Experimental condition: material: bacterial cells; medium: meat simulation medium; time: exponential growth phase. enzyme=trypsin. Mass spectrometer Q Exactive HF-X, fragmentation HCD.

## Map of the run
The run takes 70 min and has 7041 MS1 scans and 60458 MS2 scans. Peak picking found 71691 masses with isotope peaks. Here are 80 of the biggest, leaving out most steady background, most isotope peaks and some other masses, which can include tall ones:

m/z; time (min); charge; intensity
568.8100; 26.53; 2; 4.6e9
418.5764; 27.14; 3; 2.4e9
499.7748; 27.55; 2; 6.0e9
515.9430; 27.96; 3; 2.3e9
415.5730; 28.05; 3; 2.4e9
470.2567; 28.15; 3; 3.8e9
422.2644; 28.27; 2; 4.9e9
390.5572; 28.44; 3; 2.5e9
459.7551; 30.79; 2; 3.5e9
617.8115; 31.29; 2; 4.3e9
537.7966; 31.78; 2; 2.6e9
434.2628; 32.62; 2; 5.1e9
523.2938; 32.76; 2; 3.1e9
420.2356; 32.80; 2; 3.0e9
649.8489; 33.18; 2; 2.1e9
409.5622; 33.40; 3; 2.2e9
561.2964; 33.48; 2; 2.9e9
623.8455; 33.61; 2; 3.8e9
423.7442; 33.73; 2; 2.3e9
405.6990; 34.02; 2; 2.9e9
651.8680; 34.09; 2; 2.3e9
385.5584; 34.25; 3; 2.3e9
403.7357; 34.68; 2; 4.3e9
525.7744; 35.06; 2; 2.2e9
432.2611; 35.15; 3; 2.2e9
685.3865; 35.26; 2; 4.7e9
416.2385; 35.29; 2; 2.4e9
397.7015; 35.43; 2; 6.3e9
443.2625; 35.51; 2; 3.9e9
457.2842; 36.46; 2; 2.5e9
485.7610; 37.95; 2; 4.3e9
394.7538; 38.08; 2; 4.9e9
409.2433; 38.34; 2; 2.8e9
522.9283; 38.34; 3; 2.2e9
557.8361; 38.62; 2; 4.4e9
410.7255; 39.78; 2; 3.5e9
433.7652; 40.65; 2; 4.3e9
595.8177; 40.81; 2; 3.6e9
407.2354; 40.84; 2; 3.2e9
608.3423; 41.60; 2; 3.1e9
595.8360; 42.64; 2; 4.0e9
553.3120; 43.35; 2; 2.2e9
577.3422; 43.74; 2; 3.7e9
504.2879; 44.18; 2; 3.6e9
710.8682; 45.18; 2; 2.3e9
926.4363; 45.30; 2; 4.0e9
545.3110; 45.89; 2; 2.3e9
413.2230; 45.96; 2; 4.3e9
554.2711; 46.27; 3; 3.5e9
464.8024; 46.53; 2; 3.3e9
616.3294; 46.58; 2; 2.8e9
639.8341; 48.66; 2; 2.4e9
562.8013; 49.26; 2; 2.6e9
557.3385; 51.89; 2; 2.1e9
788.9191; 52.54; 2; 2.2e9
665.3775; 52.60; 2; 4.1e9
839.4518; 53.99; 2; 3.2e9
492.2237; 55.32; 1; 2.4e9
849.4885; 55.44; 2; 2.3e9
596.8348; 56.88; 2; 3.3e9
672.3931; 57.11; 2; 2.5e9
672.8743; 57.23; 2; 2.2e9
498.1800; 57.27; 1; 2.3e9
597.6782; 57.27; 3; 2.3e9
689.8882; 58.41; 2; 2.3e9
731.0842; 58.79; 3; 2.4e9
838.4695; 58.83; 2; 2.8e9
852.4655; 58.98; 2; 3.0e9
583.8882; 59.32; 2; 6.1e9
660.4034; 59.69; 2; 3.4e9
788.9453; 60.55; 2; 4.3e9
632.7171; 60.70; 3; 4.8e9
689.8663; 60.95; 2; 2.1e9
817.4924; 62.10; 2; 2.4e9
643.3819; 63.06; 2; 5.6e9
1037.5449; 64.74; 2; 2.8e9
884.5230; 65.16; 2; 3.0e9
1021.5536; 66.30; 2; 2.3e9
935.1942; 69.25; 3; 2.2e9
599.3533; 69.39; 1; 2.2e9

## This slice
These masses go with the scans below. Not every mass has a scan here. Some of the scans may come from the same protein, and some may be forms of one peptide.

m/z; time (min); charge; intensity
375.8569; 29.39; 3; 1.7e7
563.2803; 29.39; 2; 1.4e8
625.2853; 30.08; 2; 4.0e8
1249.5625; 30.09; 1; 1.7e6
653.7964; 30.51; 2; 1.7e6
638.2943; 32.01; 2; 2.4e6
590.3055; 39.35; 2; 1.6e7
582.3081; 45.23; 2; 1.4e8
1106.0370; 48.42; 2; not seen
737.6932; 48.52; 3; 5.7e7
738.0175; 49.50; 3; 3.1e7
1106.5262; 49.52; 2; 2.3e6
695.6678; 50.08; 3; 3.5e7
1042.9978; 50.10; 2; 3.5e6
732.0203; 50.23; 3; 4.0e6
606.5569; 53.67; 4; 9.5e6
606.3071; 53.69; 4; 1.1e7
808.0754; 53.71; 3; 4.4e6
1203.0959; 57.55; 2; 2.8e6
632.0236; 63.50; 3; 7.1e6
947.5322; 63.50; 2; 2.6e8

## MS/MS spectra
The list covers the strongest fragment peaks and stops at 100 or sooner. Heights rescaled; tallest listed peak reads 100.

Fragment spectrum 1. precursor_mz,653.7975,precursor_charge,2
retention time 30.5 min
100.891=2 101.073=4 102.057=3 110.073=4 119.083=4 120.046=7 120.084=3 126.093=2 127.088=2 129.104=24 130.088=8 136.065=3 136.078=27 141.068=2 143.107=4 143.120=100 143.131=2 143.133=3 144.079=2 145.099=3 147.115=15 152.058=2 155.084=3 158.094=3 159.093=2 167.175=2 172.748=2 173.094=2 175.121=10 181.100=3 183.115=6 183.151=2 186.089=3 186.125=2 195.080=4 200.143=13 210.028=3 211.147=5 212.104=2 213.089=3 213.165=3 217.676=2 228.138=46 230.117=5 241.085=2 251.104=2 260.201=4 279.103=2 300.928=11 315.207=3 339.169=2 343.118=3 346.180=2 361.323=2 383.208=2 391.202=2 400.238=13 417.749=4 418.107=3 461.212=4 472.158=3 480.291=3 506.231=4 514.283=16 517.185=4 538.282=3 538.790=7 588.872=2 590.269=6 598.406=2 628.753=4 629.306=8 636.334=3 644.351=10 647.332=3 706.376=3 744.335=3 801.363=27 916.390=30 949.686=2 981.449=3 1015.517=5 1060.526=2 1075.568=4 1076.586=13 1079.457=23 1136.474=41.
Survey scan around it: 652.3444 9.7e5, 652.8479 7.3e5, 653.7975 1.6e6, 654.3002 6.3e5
Assignments: 101.073 imm(Q) | 136.078 imm(Y) | 143.120 a1 | 158.094 y1-NH3 | 175.121 y1 | 200.143 a2 | 212.104 internal-NP | 228.138 b2 | 251.104 internal-YD-CO | 279.103 internal-YD | 383.208 y3-NH3 | 391.202 b3 | 400.238 y3 | 506.231 b4 | 514.283 y4 | 629.306 y5 | 744.335 y6 | 801.363 y7 | 916.390 y8 | 1079.457 y9 | 1136.474 y10
Putative peptide: (+57.02)-LGYDGDDNPQR 0.80; or none of these 0.20

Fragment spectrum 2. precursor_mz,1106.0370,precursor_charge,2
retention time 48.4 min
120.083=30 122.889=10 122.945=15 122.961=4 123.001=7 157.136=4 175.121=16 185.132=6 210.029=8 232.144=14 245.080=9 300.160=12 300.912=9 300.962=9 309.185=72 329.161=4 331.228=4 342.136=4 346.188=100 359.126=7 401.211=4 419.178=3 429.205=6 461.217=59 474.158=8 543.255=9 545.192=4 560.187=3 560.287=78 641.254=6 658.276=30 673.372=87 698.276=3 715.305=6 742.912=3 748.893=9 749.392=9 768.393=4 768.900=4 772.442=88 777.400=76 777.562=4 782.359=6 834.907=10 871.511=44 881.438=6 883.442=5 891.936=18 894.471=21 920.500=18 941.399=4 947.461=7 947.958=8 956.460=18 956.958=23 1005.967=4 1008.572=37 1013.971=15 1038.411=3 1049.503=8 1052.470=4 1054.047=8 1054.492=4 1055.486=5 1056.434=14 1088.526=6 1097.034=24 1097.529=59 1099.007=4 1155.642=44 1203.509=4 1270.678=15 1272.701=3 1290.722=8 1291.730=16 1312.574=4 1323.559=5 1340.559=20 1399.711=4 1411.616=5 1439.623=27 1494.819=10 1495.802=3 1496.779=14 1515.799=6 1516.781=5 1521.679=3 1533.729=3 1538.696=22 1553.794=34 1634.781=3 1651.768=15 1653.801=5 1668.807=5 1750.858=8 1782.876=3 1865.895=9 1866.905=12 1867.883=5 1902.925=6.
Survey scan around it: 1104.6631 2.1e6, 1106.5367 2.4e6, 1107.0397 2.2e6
Assignments: 120.083 imm(F) | 157.136 a2 | 175.121 y1 | 185.132 b2 | 232.144 y2 | 245.080 internal-DE | 300.160 b3 | 329.161 y3-NH3 | 342.136 internal-PED | 346.188 y3 | 359.126 internal-DEN | 401.211 a4 | 429.205 b4 | 461.217 y4 | 543.255 y5-NH3 | 560.287 y5 | 641.254 b6-NH3 | 658.276 b6 | 673.372 y6 | 698.276 b7-NH3 | 715.305 b7 | 748.893 y13(2+) | 749.392 y13(2+) isotope | 768.393 y14-H2O(2+) | 768.900 y14-H2O(2+) isotope | 772.442 y7 | 777.400 y14(2+) | 834.907 y15(2+) | 871.511 y8 | 891.936 y16(2+) | 941.399 b9 | 947.461 y17-H2O(2+) | 947.958 y17-H2O(2+) isotope | 956.460 y17(2+) | 956.958 y17(2+) isotope | 1008.572 y9 | 1013.971 y18(2+) | 1038.411 b10-H2O | 1056.434 b10 | 1097.034 parent-H2O(2+) | 1097.529 parent-NH3(2+) | 1155.642 y10 | 1270.678 y11 | 1340.559 b12 | 1399.711 y12 | 1439.623 b13 | 1496.779 y13 | 1521.679 b14-NH3 | 1538.696 b14 | 1553.794 y14 | 1668.807 y15 | 1750.858 b16 | 1782.876 y16 | 1865.895 b17 | 1866.905 b17 isotope
Putative peptide: LADENDGPEDFHVVIVDNGR 0.99

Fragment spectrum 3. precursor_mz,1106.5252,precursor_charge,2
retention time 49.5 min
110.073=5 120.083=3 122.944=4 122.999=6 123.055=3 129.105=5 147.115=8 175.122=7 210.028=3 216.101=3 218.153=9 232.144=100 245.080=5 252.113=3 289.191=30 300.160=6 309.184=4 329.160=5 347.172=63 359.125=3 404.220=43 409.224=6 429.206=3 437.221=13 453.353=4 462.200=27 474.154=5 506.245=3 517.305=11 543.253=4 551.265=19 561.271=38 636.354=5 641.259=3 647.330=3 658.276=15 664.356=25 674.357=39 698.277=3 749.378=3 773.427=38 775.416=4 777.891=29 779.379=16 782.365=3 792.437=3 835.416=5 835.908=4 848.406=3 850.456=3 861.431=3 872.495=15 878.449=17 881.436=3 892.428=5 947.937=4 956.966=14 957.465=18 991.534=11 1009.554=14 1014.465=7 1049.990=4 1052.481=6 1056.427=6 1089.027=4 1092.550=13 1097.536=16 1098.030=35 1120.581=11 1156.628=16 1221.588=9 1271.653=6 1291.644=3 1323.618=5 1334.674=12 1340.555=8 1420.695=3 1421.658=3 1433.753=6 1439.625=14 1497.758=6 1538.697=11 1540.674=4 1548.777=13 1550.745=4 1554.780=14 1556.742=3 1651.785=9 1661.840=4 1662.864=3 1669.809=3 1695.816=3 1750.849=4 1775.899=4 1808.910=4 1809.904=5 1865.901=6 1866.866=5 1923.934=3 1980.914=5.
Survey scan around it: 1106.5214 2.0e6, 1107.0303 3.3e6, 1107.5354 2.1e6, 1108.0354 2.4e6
Against scan 2, the neutral mass is about 0.98 Da heavier. Shared peaks include that scan's b6, b10, b12, b13, b14, b16, y1 and y2. Shifted by that mass: scan 2's y3 to 347.172, y4 to 462.200, y5 to 561.271, y6 to 674.357, y7 to 773.427.
Assignments: 110.073 imm(H) | 120.083 imm(F) | 175.122 y1 | 232.144 y2 | 245.080 internal-DE | 300.160 b3 | 329.160 y3-H2O | 347.172 y3 | 359.125 internal-DEN | 429.206 b4 | 462.200 y4 | 474.154 internal-DEND | 543.253 b5 | 561.271 y5 | 658.276 b6 | 674.357 y6 | 698.277 b7-NH3 | 749.378 y13(2+) | 773.427 y7 | 777.891 y14(2+) | 872.495 y8 | 892.428 y16(2+) | 947.937 y17-H2O(2+) | 1009.554 y9 | 1014.465 y18(2+) | 1049.990 y19(2+) | 1056.427 b10 | 1156.628 y10 | 1271.653 y11 | 1340.555 b12 | 1439.625 b13 | 1497.758 y13 | 1538.697 b14 | 1554.780 y14 | 1651.785 b15 | 1669.809 y15 | 1750.849 b16 | 1980.914 b18
Putative peptide: LADENDGPEDFHVVIVDN(+0.98)GR 0.99

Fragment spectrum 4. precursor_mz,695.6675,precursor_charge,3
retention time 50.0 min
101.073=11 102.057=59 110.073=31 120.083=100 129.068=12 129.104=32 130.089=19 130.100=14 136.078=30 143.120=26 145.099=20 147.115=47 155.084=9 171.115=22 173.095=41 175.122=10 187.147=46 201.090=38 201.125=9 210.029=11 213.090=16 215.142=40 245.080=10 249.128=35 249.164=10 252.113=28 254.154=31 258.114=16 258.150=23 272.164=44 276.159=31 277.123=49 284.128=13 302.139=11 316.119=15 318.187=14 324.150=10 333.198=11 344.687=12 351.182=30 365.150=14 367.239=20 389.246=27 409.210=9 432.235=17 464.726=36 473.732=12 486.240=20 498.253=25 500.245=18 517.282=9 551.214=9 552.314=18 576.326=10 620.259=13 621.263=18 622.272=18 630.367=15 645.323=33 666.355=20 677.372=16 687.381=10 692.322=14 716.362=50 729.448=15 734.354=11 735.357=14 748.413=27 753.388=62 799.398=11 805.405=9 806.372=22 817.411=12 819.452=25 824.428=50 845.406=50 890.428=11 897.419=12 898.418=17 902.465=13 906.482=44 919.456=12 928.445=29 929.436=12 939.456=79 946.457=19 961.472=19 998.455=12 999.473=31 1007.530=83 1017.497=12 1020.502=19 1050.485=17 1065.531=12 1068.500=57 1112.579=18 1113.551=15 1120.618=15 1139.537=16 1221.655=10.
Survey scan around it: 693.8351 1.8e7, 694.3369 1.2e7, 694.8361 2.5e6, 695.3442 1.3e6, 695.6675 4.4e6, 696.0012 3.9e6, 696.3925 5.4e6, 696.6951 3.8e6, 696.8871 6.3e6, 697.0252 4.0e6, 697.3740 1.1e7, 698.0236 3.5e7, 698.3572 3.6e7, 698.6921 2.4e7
Assignments: 102.057 imm(E) | 110.073 imm(H) | 120.083 imm(F) | 129.104 y1-H2O | 130.089 y1-NH3 | 136.078 imm(Y) | 145.099 internal-TA-CO | 147.115 y1 | 155.084 internal-TA-H2O | 173.095 internal-TA | 201.090 internal-AE | 245.080 internal-ED | 252.113 b3 | 258.150 y2-H2O | 276.159 y2 | 284.128 internal-AET-H2O | 302.139 internal-AET | 316.119 internal-AED | 351.182 b4 | 365.150 internal-SNY | 389.246 y3 | 464.726 b9-H2O(2+) | 473.732 b9(2+) | 498.253 b5 | 500.245 b10-H2O(2+) | 552.314 y4 | 645.323 b6 | 666.355 y5 | 716.362 b7 | 753.388 y6 | 817.411 a8 | 824.428 y7 | 845.406 b8 | 928.445 b9-H2O | 939.456 y8 | 946.457 b9 | 999.473 b10-H2O | 1017.497 b10 | 1050.485 y9-H2O | 1068.500 y9 | 1139.537 y10
Putative peptide: GGHVFFAETAEDASNYIEK 0.99

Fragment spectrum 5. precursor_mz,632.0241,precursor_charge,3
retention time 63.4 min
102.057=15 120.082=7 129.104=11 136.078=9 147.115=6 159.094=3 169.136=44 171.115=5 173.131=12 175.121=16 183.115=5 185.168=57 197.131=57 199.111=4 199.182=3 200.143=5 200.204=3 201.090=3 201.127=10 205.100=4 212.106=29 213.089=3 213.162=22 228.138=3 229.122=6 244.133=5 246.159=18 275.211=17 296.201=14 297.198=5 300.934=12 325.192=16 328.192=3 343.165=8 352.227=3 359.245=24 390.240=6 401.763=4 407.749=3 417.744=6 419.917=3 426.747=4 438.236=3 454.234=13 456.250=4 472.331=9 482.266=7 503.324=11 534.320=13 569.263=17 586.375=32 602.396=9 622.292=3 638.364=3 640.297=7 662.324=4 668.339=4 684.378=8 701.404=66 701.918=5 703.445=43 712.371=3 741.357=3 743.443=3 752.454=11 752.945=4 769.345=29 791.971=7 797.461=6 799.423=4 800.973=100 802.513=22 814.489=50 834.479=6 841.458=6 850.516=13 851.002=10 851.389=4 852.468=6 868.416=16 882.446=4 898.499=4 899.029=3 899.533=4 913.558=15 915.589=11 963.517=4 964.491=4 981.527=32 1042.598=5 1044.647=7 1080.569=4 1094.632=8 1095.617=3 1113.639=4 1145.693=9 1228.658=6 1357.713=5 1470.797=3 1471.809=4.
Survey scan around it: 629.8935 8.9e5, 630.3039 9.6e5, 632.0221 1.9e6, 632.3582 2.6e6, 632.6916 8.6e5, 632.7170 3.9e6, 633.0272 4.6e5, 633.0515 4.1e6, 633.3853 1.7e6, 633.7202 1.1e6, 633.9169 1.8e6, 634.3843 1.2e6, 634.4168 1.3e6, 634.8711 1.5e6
Assignments: 102.057 imm(E) | 175.121 y1 | 185.168 a2 | 213.162 b2 | 246.159 y2 | 325.192 internal-PNI | 328.192 internal-VLD | 343.165 internal-LDN | 359.245 y3 | 407.749 y7(2+) | 454.234 internal-PNIE | 456.250 internal-LDNL | 472.331 y4 | 569.263 internal-PNIED | 586.375 y5 | 640.297 internal-PNIEDA | 684.378 y6-NH3 | 701.404 y6 | 797.461 y7-NH3 | 814.489 y7 | 841.458 y15(2+) | 913.558 y8 | 1042.598 y9 | 1080.569 b10 | 1113.639 y10 | 1228.658 y11 | 1357.713 y12 | 1470.797 y13 | 1471.809 y13 isotope
Putative peptide: IVPNIEDAEVLDNLLAR 0.99
Probably co-isolated: VPVPTGSLTELVTVLDKK (3+, m/z 632.72): 147.115 y1 | 197.131 b2 | 275.211 y2 | 296.201 b3 | 390.240 y3 | 503.324 y4 | 602.396 y5 | 638.364 b7 | 703.445 y6 | 802.513 y7 | 1044.647 y9 | 1145.693 y10

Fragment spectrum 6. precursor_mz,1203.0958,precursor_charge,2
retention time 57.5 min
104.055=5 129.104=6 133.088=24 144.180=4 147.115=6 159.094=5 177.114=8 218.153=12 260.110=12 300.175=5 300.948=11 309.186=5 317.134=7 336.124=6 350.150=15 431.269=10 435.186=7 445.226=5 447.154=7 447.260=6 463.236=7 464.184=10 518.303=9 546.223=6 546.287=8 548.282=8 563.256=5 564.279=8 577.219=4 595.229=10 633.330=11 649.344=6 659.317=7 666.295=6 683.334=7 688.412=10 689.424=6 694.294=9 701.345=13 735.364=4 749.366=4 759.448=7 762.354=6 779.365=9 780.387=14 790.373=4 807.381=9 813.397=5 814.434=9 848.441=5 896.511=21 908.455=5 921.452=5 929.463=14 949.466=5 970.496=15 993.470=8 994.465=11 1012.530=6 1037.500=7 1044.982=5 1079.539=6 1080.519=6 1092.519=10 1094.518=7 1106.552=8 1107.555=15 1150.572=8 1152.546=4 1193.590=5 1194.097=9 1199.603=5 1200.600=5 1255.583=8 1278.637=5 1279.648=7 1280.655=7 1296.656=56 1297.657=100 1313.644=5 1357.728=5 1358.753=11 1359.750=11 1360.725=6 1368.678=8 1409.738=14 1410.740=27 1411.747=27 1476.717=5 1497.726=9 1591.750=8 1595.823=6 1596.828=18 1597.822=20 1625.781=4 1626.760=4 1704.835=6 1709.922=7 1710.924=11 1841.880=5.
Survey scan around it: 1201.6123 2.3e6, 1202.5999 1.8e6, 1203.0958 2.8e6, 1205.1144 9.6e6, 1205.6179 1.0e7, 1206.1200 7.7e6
Assignments: 129.104 y1-H2O | 147.115 y1 | 218.153 y2 | 350.150 b3 | 431.269 y4 | 445.226 b4-H2O | 463.236 b4 | 464.184 internal-FSDN | 546.287 y5 | 564.279 b5 | 633.330 y6 | 683.334 b6-H2O | 701.345 b6 | 749.366 b12(2+) | 780.387 y7 | 813.397 b13(2+) | 814.434 b7 | 908.455 y8 | 921.452 y15(2+) | 929.463 b8 | 1037.500 y9 | 1044.982 b17(2+) | 1092.519 b9 | 1094.518 b18(2+) | 1150.572 y10 | 1194.097 parent-H2O(2+) | 1255.583 b10 | 1313.644 y11 | 1368.678 b11 | 1476.717 y12 | 1497.726 b12 | 1591.750 y13 | 1625.781 b13 | 1704.835 y14 | 1841.880 y15
Putative peptide: (-17.03)-QHTITHLDYYLEQFSDNVAK 0.99

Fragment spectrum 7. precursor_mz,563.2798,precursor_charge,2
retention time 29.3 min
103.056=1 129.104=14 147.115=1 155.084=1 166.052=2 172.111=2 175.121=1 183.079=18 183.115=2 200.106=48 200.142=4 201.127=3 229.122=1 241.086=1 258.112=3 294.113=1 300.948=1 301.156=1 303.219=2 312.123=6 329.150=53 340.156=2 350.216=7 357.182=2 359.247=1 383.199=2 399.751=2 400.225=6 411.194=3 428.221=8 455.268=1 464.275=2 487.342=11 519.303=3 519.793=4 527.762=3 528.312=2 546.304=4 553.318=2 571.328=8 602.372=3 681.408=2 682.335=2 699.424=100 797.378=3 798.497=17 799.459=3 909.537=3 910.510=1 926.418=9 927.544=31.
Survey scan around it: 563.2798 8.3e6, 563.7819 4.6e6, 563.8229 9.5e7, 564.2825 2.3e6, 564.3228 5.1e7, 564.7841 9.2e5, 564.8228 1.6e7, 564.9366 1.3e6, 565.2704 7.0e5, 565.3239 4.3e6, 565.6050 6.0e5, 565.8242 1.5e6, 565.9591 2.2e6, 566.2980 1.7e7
Assignments: 175.121 y1 | 183.115 b2-NH3 | 200.142 b2 | 527.762 y8(2+) | 797.378 y6 | 926.418 y7
Putative peptide: AKEDTFMQR 0.90

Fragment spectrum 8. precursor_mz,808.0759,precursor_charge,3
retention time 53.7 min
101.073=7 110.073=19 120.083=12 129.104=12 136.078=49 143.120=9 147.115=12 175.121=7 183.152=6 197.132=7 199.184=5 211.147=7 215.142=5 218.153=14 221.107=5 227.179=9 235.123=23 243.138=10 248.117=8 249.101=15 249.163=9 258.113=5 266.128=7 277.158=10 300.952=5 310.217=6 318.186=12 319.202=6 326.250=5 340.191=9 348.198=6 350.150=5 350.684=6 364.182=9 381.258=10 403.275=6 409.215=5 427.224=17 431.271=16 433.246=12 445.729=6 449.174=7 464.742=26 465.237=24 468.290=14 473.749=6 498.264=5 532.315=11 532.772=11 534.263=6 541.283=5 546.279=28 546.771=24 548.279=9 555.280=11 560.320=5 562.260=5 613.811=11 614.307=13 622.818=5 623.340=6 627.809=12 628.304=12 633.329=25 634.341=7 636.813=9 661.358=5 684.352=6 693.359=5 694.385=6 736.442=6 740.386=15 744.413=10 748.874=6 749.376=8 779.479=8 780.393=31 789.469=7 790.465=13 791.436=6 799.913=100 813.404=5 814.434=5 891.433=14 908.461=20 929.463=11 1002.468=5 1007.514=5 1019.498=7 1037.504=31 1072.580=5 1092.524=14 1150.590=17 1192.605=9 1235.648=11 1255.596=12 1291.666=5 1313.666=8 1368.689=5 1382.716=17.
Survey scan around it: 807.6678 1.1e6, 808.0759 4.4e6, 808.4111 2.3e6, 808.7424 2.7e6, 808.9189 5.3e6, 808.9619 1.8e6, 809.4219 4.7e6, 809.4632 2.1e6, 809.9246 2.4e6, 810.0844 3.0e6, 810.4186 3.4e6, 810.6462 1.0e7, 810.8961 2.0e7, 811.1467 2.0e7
Against scan 6, this peptide measures about 17.03 Da heavier. Recurring here: scan 6's y2, y4, y6, y7, y8, y9, y10 and y11.
Assignments: 101.073 a1 | 110.073 imm(H) | 120.083 imm(F) | 129.104 y1-H2O | 136.078 imm(Y) | 147.115 y1 | 218.153 y2 | 248.117 b2-H2O | 249.101 b2-NH3 | 266.128 b2 | 350.150 b3-NH3 | 350.684 b6-H2O(2+) | 431.271 y4 | 445.729 y8-H2O(2+) | 464.742 b8-H2O(2+) | 465.237 b8-NH3(2+) | 473.749 b8(2+) | 534.263 internal-YLEQ | 546.279 b9-H2O(2+) | 546.771 b9-NH3(2+) | 555.280 b9(2+) | 627.809 b10-H2O(2+) | 628.304 b10-NH3(2+) | 633.329 y6 | 636.813 b10(2+) | 684.352 b11-H2O(2+) | 693.359 b11(2+) | 748.874 b12-H2O(2+) | 749.376 b12-H2O(2+) isotope | 780.393 y7 | 814.434 b7-NH3 | 891.433 y8-NH3 | 908.461 y8 | 929.463 b8-NH3 | 1019.498 y9-H2O | 1037.504 y9 | 1092.524 b9-NH3 | 1150.590 y10 | 1255.596 b10-NH3 | 1313.666 y11 | 1368.689 b11-NH3
Putative peptide: QHTITHLDYYLEQFSDNVAK 0.99
Probably co-isolated: LIVVGGAGSLYVDPEK (2+, m/z 808.96): 227.179 b2 | 326.250 b3 | 1007.514 y9 | 1192.605 y12 | 1291.666 y13

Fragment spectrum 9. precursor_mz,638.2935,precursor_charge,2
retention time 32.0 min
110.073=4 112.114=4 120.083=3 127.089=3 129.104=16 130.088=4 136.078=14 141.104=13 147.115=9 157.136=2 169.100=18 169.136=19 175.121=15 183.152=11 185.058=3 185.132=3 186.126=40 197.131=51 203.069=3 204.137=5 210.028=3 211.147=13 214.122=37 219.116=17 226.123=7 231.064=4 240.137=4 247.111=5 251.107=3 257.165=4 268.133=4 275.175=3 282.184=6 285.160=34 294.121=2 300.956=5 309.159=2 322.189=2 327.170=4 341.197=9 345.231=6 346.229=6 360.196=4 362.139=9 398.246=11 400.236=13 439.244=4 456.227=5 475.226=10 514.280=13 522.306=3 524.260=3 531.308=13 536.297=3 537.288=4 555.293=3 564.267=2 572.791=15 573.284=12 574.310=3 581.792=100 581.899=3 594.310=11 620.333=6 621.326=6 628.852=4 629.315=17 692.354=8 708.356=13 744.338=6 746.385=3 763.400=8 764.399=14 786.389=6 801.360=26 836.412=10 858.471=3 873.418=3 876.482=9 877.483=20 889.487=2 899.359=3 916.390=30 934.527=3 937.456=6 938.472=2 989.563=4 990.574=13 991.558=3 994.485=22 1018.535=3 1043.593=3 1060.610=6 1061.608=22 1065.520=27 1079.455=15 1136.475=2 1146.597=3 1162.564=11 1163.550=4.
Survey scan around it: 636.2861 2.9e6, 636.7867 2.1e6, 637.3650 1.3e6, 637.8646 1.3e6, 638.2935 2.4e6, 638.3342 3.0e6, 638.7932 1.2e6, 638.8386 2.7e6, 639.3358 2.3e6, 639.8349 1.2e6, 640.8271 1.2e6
Assignments: 112.114 a1 | 136.078 imm(Y) | 169.136 a2 | 175.121 y1 | 197.131 b2 | 360.196 b3 | 400.236 y3 | 475.226 b4 | 514.280 y4 | 629.315 y5 | 744.338 y6 | 801.360 y7 | 899.359 y8-NH3 | 916.390 y8 | 1079.455 y9 | 1136.475 y10
Putative peptide: (+26.02)-LGYDGDDNPQR 0.85; or none of these 0.15

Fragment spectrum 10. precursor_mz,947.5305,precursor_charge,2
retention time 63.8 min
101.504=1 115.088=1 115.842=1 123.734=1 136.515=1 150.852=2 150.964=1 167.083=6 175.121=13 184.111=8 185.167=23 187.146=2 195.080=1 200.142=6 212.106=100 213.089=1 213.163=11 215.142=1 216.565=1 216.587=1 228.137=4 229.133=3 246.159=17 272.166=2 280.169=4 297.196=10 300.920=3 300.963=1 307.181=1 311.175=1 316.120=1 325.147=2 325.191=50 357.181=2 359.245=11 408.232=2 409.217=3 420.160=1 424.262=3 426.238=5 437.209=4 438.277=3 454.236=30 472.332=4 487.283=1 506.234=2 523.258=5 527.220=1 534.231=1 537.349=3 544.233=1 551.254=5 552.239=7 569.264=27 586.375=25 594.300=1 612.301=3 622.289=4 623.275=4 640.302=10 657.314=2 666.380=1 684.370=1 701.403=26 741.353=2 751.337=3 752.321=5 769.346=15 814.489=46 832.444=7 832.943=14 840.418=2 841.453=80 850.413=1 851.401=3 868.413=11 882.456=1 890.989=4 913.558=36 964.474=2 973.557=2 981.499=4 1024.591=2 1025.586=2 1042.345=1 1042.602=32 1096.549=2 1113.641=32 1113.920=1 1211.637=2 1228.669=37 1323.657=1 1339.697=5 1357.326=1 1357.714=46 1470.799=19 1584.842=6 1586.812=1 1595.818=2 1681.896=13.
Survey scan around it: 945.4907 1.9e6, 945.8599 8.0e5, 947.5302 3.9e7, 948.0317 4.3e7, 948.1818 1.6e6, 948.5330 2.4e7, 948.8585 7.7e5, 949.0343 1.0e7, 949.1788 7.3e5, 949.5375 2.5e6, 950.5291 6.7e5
The same neutral mass as scan 5, at another charge and at about the same time. Recurring here: scan 5's y7, y8, y9, y10, y11, y12, y13 and y15(2+).
Assignments: 175.121 y1 | 184.111 internal-PN-CO | 185.167 a2 | 200.142 internal-NI-CO | 212.106 internal-PN | 213.163 b2 | 228.137 internal-NI | 229.133 y2-NH3 | 246.159 y2 | 311.175 internal-VPN | 316.120 internal-EDA | 325.191 internal-PNI | 357.181 internal-NIE | 359.245 y3 | 424.262 b4 | 454.236 internal-PNIE | 472.332 y4 | 537.349 b5 | 569.264 internal-PNIED | 586.375 y5 | 640.302 internal-PNIEDA | 684.370 y6-NH3 | 701.403 y6 | 814.489 y7 | 832.444 y15-H2O(2+) | 832.943 y15-NH3(2+) | 841.453 y15(2+) | 890.989 y16(2+) | 913.558 y8 | 964.474 b9-NH3 | 981.499 b9 | 1024.591 y9-H2O | 1025.586 y9-H2O isotope | 1042.602 y9 | 1113.641 y10 | 1211.637 y11-NH3 | 1228.669 y11 | 1339.697 y12-H2O | 1357.714 y12 | 1470.799 y13 | 1584.842 y14 | 1681.896 y15
Putative peptide: IVPNIEDAEVLDNLLAR 0.99

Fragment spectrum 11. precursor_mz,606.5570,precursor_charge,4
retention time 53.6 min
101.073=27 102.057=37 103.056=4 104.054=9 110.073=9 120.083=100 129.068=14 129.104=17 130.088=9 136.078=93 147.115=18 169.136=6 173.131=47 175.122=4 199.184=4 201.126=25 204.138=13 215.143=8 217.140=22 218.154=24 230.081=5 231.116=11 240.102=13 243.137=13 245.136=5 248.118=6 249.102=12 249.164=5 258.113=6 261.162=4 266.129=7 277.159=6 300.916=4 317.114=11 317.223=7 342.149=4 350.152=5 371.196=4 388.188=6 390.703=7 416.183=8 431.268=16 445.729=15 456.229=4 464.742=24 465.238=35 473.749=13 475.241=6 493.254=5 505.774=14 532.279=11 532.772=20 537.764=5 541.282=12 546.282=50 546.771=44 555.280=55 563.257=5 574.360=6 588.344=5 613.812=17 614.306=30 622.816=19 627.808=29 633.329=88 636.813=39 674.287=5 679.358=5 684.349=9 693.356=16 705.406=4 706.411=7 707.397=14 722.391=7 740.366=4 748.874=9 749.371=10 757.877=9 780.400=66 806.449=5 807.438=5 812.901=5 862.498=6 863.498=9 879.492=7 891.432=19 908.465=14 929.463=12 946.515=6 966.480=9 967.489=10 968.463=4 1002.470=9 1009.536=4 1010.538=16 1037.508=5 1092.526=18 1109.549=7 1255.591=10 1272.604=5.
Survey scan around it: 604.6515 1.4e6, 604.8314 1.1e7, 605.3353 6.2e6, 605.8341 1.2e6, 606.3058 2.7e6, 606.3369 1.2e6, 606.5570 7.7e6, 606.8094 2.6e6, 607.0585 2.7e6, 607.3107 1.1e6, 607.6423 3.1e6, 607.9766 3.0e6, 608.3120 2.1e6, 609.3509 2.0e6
Assignments: 101.073 a1 | 102.057 imm(E) | 110.073 imm(H) | 120.083 imm(F) | 129.104 y1-H2O | 130.088 y1-NH3 | 136.078 imm(Y) | 147.115 y1 | 201.126 y2-NH3 | 215.143 internal-TI | 218.154 y2 | 230.081 internal-DN | 240.102 internal-EQ-H2O | 243.137 internal-LE | 248.118 b2-H2O | 249.102 b2-NH3 | 249.164 internal-YL-CO | 258.113 internal-EQ | 266.129 b2 | 277.159 internal-YL | 317.114 internal-SDN | 317.223 y3 | 350.152 b3-NH3 | 371.196 internal-LEQ | 390.703 y7(2+) | 416.183 internal-SDNV | 431.268 y4 | 445.729 y8-H2O(2+) | 464.742 b8-H2O(2+) | 465.238 b8-NH3(2+) | 473.749 b8(2+) | 546.771 b9-NH3(2+) | 555.280 b9(2+) | 627.808 b10-H2O(2+) | 633.329 y6 | 636.813 b10(2+) | 684.349 b11-H2O(2+) | 693.356 b11(2+) | 748.874 b12-H2O(2+) | 749.371 b12-NH3(2+) | 757.877 b12(2+) | 780.400 y7 | 812.901 b13-H2O(2+) | 891.432 y8-NH3 | 908.465 y8 | 929.463 b8-NH3 | 1037.508 y9 | 1092.526 b9-NH3 | 1109.549 b9 | 1255.591 b10-NH3
Putative peptide: QHTITHLDYYLEQFSDNVAK with an M+1 precursor 0.99

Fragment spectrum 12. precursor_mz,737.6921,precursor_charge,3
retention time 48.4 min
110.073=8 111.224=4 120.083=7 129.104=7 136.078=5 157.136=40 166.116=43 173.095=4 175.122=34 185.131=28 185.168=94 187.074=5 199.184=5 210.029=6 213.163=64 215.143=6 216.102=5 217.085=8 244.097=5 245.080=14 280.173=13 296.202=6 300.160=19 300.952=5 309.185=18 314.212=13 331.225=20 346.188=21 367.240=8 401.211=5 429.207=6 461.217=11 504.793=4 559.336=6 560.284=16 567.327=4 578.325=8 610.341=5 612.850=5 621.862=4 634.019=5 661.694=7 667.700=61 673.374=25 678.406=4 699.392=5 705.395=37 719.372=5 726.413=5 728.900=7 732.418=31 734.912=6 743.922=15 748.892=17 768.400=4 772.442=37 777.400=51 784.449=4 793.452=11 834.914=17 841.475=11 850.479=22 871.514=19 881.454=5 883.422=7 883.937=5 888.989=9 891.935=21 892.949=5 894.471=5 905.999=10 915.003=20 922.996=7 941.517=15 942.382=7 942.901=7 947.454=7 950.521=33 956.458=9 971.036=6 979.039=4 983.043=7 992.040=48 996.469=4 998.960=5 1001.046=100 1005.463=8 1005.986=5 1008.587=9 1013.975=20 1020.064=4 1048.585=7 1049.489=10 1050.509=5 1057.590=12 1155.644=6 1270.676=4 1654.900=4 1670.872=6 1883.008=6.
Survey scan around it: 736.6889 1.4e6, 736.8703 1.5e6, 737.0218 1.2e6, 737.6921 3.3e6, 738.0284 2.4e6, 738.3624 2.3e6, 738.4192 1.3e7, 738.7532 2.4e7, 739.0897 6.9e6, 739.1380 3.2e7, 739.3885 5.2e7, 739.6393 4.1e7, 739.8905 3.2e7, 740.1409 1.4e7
The same neutral mass as scan 2, at another charge and at about the same time. Recurring here: that scan's y10, y11, y13(2+), y14(2+), y15(2+), y16(2+), y17(2+) and y18(2+).
Assignments: 110.073 imm(H) | 120.083 imm(F) | 157.136 a2 | 175.122 y1 | 185.131 b2 | 300.160 b3 | 346.188 y3 | 401.211 a4 | 429.207 b4 | 461.217 y4 | 504.793 y9(2+) | 560.284 y5 | 578.325 y10(2+) | 673.374 y6 | 748.892 y13(2+) | 768.400 y14-H2O(2+) | 772.442 y7 | 777.400 y14(2+) | 834.914 y15(2+) | 871.514 y8 | 883.422 y16-NH3(2+) | 891.935 y16(2+) | 947.454 y17-H2O(2+) | 956.458 y17(2+) | 1005.463 y18-NH3(2+) | 1013.975 y18(2+) | 1049.489 y19(2+) | 1155.644 y10 | 1270.676 y11
Putative peptide: LADENDGPEDFHVVIVDNGR 0.99

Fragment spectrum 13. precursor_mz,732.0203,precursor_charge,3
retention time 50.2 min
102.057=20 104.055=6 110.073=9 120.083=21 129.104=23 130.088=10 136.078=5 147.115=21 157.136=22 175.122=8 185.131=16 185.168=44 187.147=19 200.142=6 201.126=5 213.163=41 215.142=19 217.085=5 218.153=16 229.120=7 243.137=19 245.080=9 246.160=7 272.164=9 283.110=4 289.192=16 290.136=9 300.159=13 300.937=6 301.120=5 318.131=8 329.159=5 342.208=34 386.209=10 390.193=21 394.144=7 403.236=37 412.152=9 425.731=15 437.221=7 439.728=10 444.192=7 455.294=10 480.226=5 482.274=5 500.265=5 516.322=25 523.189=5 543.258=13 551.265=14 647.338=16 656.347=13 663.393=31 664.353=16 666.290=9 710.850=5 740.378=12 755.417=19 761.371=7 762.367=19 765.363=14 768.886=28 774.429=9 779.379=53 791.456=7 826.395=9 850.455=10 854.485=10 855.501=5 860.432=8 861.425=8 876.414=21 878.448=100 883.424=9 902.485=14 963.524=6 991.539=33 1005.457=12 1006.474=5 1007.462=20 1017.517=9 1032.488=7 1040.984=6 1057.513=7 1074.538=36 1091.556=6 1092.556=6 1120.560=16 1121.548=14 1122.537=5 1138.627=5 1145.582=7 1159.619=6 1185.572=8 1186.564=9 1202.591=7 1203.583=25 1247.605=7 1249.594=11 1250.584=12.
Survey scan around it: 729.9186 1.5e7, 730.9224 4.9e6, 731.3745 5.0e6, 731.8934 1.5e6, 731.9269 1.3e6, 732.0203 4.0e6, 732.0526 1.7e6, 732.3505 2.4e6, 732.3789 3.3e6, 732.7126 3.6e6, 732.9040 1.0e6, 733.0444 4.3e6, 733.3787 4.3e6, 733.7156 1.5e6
Compared with scan 12, the neutral mass is about 17.02 Da lighter. Recurring here: scan 12's b2, b3 and y1. Shifted by that mass: that scan's y4 to 444.192, y5 to 543.258, y6 to 656.347, y7 to 755.417, y8 to 854.485.
Assignments: 102.057 imm(E) | 110.073 imm(H) | 120.083 imm(F) | 157.136 a2 | 175.122 y1 | 185.131 b2 | 272.164 a3 | 300.159 b3 | 329.159 y3 | 444.192 y4 | 543.258 y5 | 656.347 y6 | 740.378 y13(2+) | 755.417 y7 | 768.886 y14(2+) | 826.395 b15(2+) | 854.485 y8 | 883.424 y16(2+) | 991.539 y9 | 1005.457 y18(2+) | 1040.984 y19(2+) | 1138.627 y10
Putative peptide: LADENDGPEDFHVVIVDN(-17.03)GR 0.70; or none of these 0.30

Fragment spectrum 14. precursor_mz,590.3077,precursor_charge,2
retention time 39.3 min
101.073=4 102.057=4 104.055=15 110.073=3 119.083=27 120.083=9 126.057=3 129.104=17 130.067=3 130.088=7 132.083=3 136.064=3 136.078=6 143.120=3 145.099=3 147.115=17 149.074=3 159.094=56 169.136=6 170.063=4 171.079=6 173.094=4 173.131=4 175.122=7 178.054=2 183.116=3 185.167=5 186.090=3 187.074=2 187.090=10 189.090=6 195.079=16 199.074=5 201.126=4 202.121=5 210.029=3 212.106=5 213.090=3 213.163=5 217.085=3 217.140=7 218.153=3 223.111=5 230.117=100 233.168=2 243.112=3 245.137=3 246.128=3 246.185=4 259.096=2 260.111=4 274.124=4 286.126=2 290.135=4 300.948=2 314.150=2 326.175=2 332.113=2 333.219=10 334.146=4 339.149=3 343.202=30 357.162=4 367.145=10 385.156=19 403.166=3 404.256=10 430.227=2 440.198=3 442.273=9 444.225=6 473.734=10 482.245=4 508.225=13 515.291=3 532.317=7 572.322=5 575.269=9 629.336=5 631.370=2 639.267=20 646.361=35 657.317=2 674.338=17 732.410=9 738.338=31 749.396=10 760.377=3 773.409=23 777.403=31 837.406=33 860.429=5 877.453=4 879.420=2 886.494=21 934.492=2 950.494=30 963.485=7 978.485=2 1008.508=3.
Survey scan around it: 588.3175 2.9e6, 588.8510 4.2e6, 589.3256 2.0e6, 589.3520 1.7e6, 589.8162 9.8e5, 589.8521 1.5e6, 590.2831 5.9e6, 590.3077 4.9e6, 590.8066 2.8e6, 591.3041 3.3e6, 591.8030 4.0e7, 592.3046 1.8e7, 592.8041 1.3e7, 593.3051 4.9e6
Assignments: 101.073 imm(Q) | 102.057 imm(E) | 104.055 imm(M) | 175.122 y1 | 202.121 a2 | 212.106 b2-H2O | 213.090 b2-NH3 | 230.117 b2 | 326.175 b3-NH3 | 343.202 b3 | 442.273 b4 | 444.225 y4-CH4SO | 508.225 y4 | 575.269 y5-CH4SO | 639.267 y5 | 674.338 y6-CH4SO | 738.338 y6 | 773.409 y7-CH4SO | 837.406 y7 | 886.494 y8-CH4SO | 950.494 y8
Putative peptide: TQIVVMGM(+15.99)ER 0.98
Probably co-isolated: ESWMNQASVK (2+, m/z 590.29): 147.115 y1 | 217.085 b2 | 246.185 y2 | 333.219 y3 | 403.166 b3 | 404.256 y4 | 532.317 y5 | 646.361 y6 | 777.403 y7 | 963.485 y8

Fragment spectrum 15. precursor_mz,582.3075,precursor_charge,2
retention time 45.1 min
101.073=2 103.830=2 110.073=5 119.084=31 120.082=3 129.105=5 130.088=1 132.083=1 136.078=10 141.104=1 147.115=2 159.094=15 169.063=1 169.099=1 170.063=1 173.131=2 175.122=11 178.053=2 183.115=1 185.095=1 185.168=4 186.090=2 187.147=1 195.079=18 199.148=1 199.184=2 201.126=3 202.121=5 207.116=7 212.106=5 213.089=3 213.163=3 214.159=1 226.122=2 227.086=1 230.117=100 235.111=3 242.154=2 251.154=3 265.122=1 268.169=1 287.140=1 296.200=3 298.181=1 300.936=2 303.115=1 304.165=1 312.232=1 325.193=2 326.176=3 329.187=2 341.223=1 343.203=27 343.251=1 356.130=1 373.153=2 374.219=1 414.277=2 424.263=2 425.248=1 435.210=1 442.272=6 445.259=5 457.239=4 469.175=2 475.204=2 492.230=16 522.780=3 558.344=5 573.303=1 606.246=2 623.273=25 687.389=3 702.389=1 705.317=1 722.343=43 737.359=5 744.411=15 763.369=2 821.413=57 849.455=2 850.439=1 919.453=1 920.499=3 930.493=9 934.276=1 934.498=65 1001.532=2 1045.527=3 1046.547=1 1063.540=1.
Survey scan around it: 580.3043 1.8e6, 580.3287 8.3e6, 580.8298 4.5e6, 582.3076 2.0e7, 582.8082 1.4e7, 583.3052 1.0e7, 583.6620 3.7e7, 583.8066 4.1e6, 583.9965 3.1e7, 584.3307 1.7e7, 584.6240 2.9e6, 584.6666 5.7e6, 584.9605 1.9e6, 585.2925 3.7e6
Compared with scan 14, this peptide measures about 16.00 Da lighter. Shared peaks include scan 14's b2, b3, b4 and y1. Moved by the same mass: scan 14's y4 to 492.230, y5 to 623.273, y6 to 722.343, y7 to 821.413, y8 to 934.498.
Assignments: 101.073 imm(Q) | 175.122 y1 | 185.168 internal-IV-CO | 199.148 internal-VV | 202.121 a2 | 212.106 b2-H2O | 213.089 b2-NH3 | 213.163 internal-IV | 214.159 internal-QI-CO | 230.117 b2 | 242.154 internal-QI | 287.140 y2-NH3 | 304.165 y2 | 312.232 internal-IVV | 325.193 b3-H2O | 326.176 b3-NH3 | 341.223 internal-QIV | 343.203 b3 | 414.277 a4 | 424.263 b4-H2O | 425.248 b4-NH3 | 435.210 y3 | 442.272 b4 | 475.204 y4-NH3 | 492.230 y4 | 522.780 y9-H2O(2+) | 573.303 parent-H2O(2+) | 606.246 y5-NH3 | 623.273 y5 | 705.317 y6-NH3 | 722.343 y6 | 821.413 y7 | 934.498 y8 | 1045.527 y9-NH3
Putative peptide: TQIVVMGMER 0.99
Probably co-isolated: YAWGEIAAQR (2+, m/z 582.80): 235.111 b2 | 374.219 y3 | 445.259 y4 | 558.344 y5 | 687.389 y6 | 744.411 y7 | 930.493 y8 | 1001.532 y9

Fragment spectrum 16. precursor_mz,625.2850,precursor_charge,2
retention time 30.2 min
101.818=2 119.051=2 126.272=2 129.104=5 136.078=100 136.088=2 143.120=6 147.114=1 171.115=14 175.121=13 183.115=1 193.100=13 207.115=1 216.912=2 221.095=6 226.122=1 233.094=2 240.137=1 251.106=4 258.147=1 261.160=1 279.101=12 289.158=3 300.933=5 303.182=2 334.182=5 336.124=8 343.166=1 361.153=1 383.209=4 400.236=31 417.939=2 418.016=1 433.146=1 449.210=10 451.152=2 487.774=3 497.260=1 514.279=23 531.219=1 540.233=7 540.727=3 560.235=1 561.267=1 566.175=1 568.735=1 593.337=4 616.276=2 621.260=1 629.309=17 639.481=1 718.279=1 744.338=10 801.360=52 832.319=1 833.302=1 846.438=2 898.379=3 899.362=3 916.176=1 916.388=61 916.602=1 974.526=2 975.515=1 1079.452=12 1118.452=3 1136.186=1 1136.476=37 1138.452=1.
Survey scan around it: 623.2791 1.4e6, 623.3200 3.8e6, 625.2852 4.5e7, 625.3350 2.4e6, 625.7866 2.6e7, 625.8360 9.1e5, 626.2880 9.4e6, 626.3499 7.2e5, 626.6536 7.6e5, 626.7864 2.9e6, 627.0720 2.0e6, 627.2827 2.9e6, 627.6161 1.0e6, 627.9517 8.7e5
Relative to scan 9, this peptide measures about 26.02 Da lighter. Recurring here: scan 9's y3, y4, y5, y6, y7, y8, y9 and y10. Moved by the same mass: scan 9's b2 to 171.115, b3 to 334.182, b4 to 449.210.
Assignments: 136.078 imm(Y) | 143.120 a2 | 171.115 b2 | 175.121 y1 | 193.100 internal-GY-CO | 221.095 internal-GY | 226.122 internal-PQ | 251.106 internal-YD-CO | 279.101 internal-YD | 303.182 y2 | 334.182 b3 | 336.124 internal-GYD | 383.209 y3-NH3 | 400.236 y3 | 449.210 b4 | 451.152 internal-YDGD | 514.279 y4 | 540.233 y9(2+) | 616.276 parent-H2O(2+) | 621.260 b6 | 629.309 y5 | 718.279 b7-H2O | 744.338 y6 | 801.360 y7 | 832.319 b8-H2O | 833.302 b8-NH3 | 898.379 y8-H2O | 899.362 y8-NH3 | 916.388 y8 | 1079.452 y9 | 1136.476 y10
Putative peptide: LGYDGDDNPQR 0.99

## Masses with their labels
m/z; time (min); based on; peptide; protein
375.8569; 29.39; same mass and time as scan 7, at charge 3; AKEDTFMQR; lutB
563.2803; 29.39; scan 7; AKEDTFMQR; lutB
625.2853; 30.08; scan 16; LGYDGDDNPQR; lutB
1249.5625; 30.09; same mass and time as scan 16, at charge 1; LGYDGDDNPQR; lutB
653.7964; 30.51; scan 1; (+57.02)-LGYDGDDNPQR (uncertain); lutB, if the peptide is right
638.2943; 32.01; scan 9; (+26.02)-LGYDGDDNPQR; lutB
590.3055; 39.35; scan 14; TQIVVMGM(+15.99)ER; lutB
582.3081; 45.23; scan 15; TQIVVMGMER; lutB
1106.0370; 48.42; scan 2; LADENDGPEDFHVVIVDNGR; lutB
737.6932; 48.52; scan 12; LADENDGPEDFHVVIVDNGR; lutB
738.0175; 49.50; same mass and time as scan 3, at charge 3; LADENDGPEDFHVVIVDN(+0.98)GR; lutB
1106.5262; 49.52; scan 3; LADENDGPEDFHVVIVDN(+0.98)GR; lutB
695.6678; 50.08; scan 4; GGHVFFAETAEDASNYIEK; lutB
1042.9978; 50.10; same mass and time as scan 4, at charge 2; GGHVFFAETAEDASNYIEK; lutB
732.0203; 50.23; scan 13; LADENDGPEDFHVVIVDN(-17.03)GR (uncertain); lutB, if the peptide is right
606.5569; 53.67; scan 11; QHTITHLDYYLEQFSDNVAK with an M+1 precursor; lutB
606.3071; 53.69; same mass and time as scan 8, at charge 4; QHTITHLDYYLEQFSDNVAK; lutB
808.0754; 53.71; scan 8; QHTITHLDYYLEQFSDNVAK; lutB
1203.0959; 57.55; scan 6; (-17.03)-QHTITHLDYYLEQFSDNVAK; lutB
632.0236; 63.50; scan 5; IVPNIEDAEVLDNLLAR; lutB
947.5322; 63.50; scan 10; IVPNIEDAEVLDNLLAR; lutB

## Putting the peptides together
- Scans 2, 3, 4, 5, 6, 7, 8, 9, 10, 11, 12, 14, 15 and 16: 7 peptides of Component of an iron-sulfur oxidase (lutB, A0A1D2KNF7). These scans cover residues 17-25, 60-79, 81-99, 175-185, 236-262 and 280-299 of its 494 residues. Scans 1 and 13 may belong here too.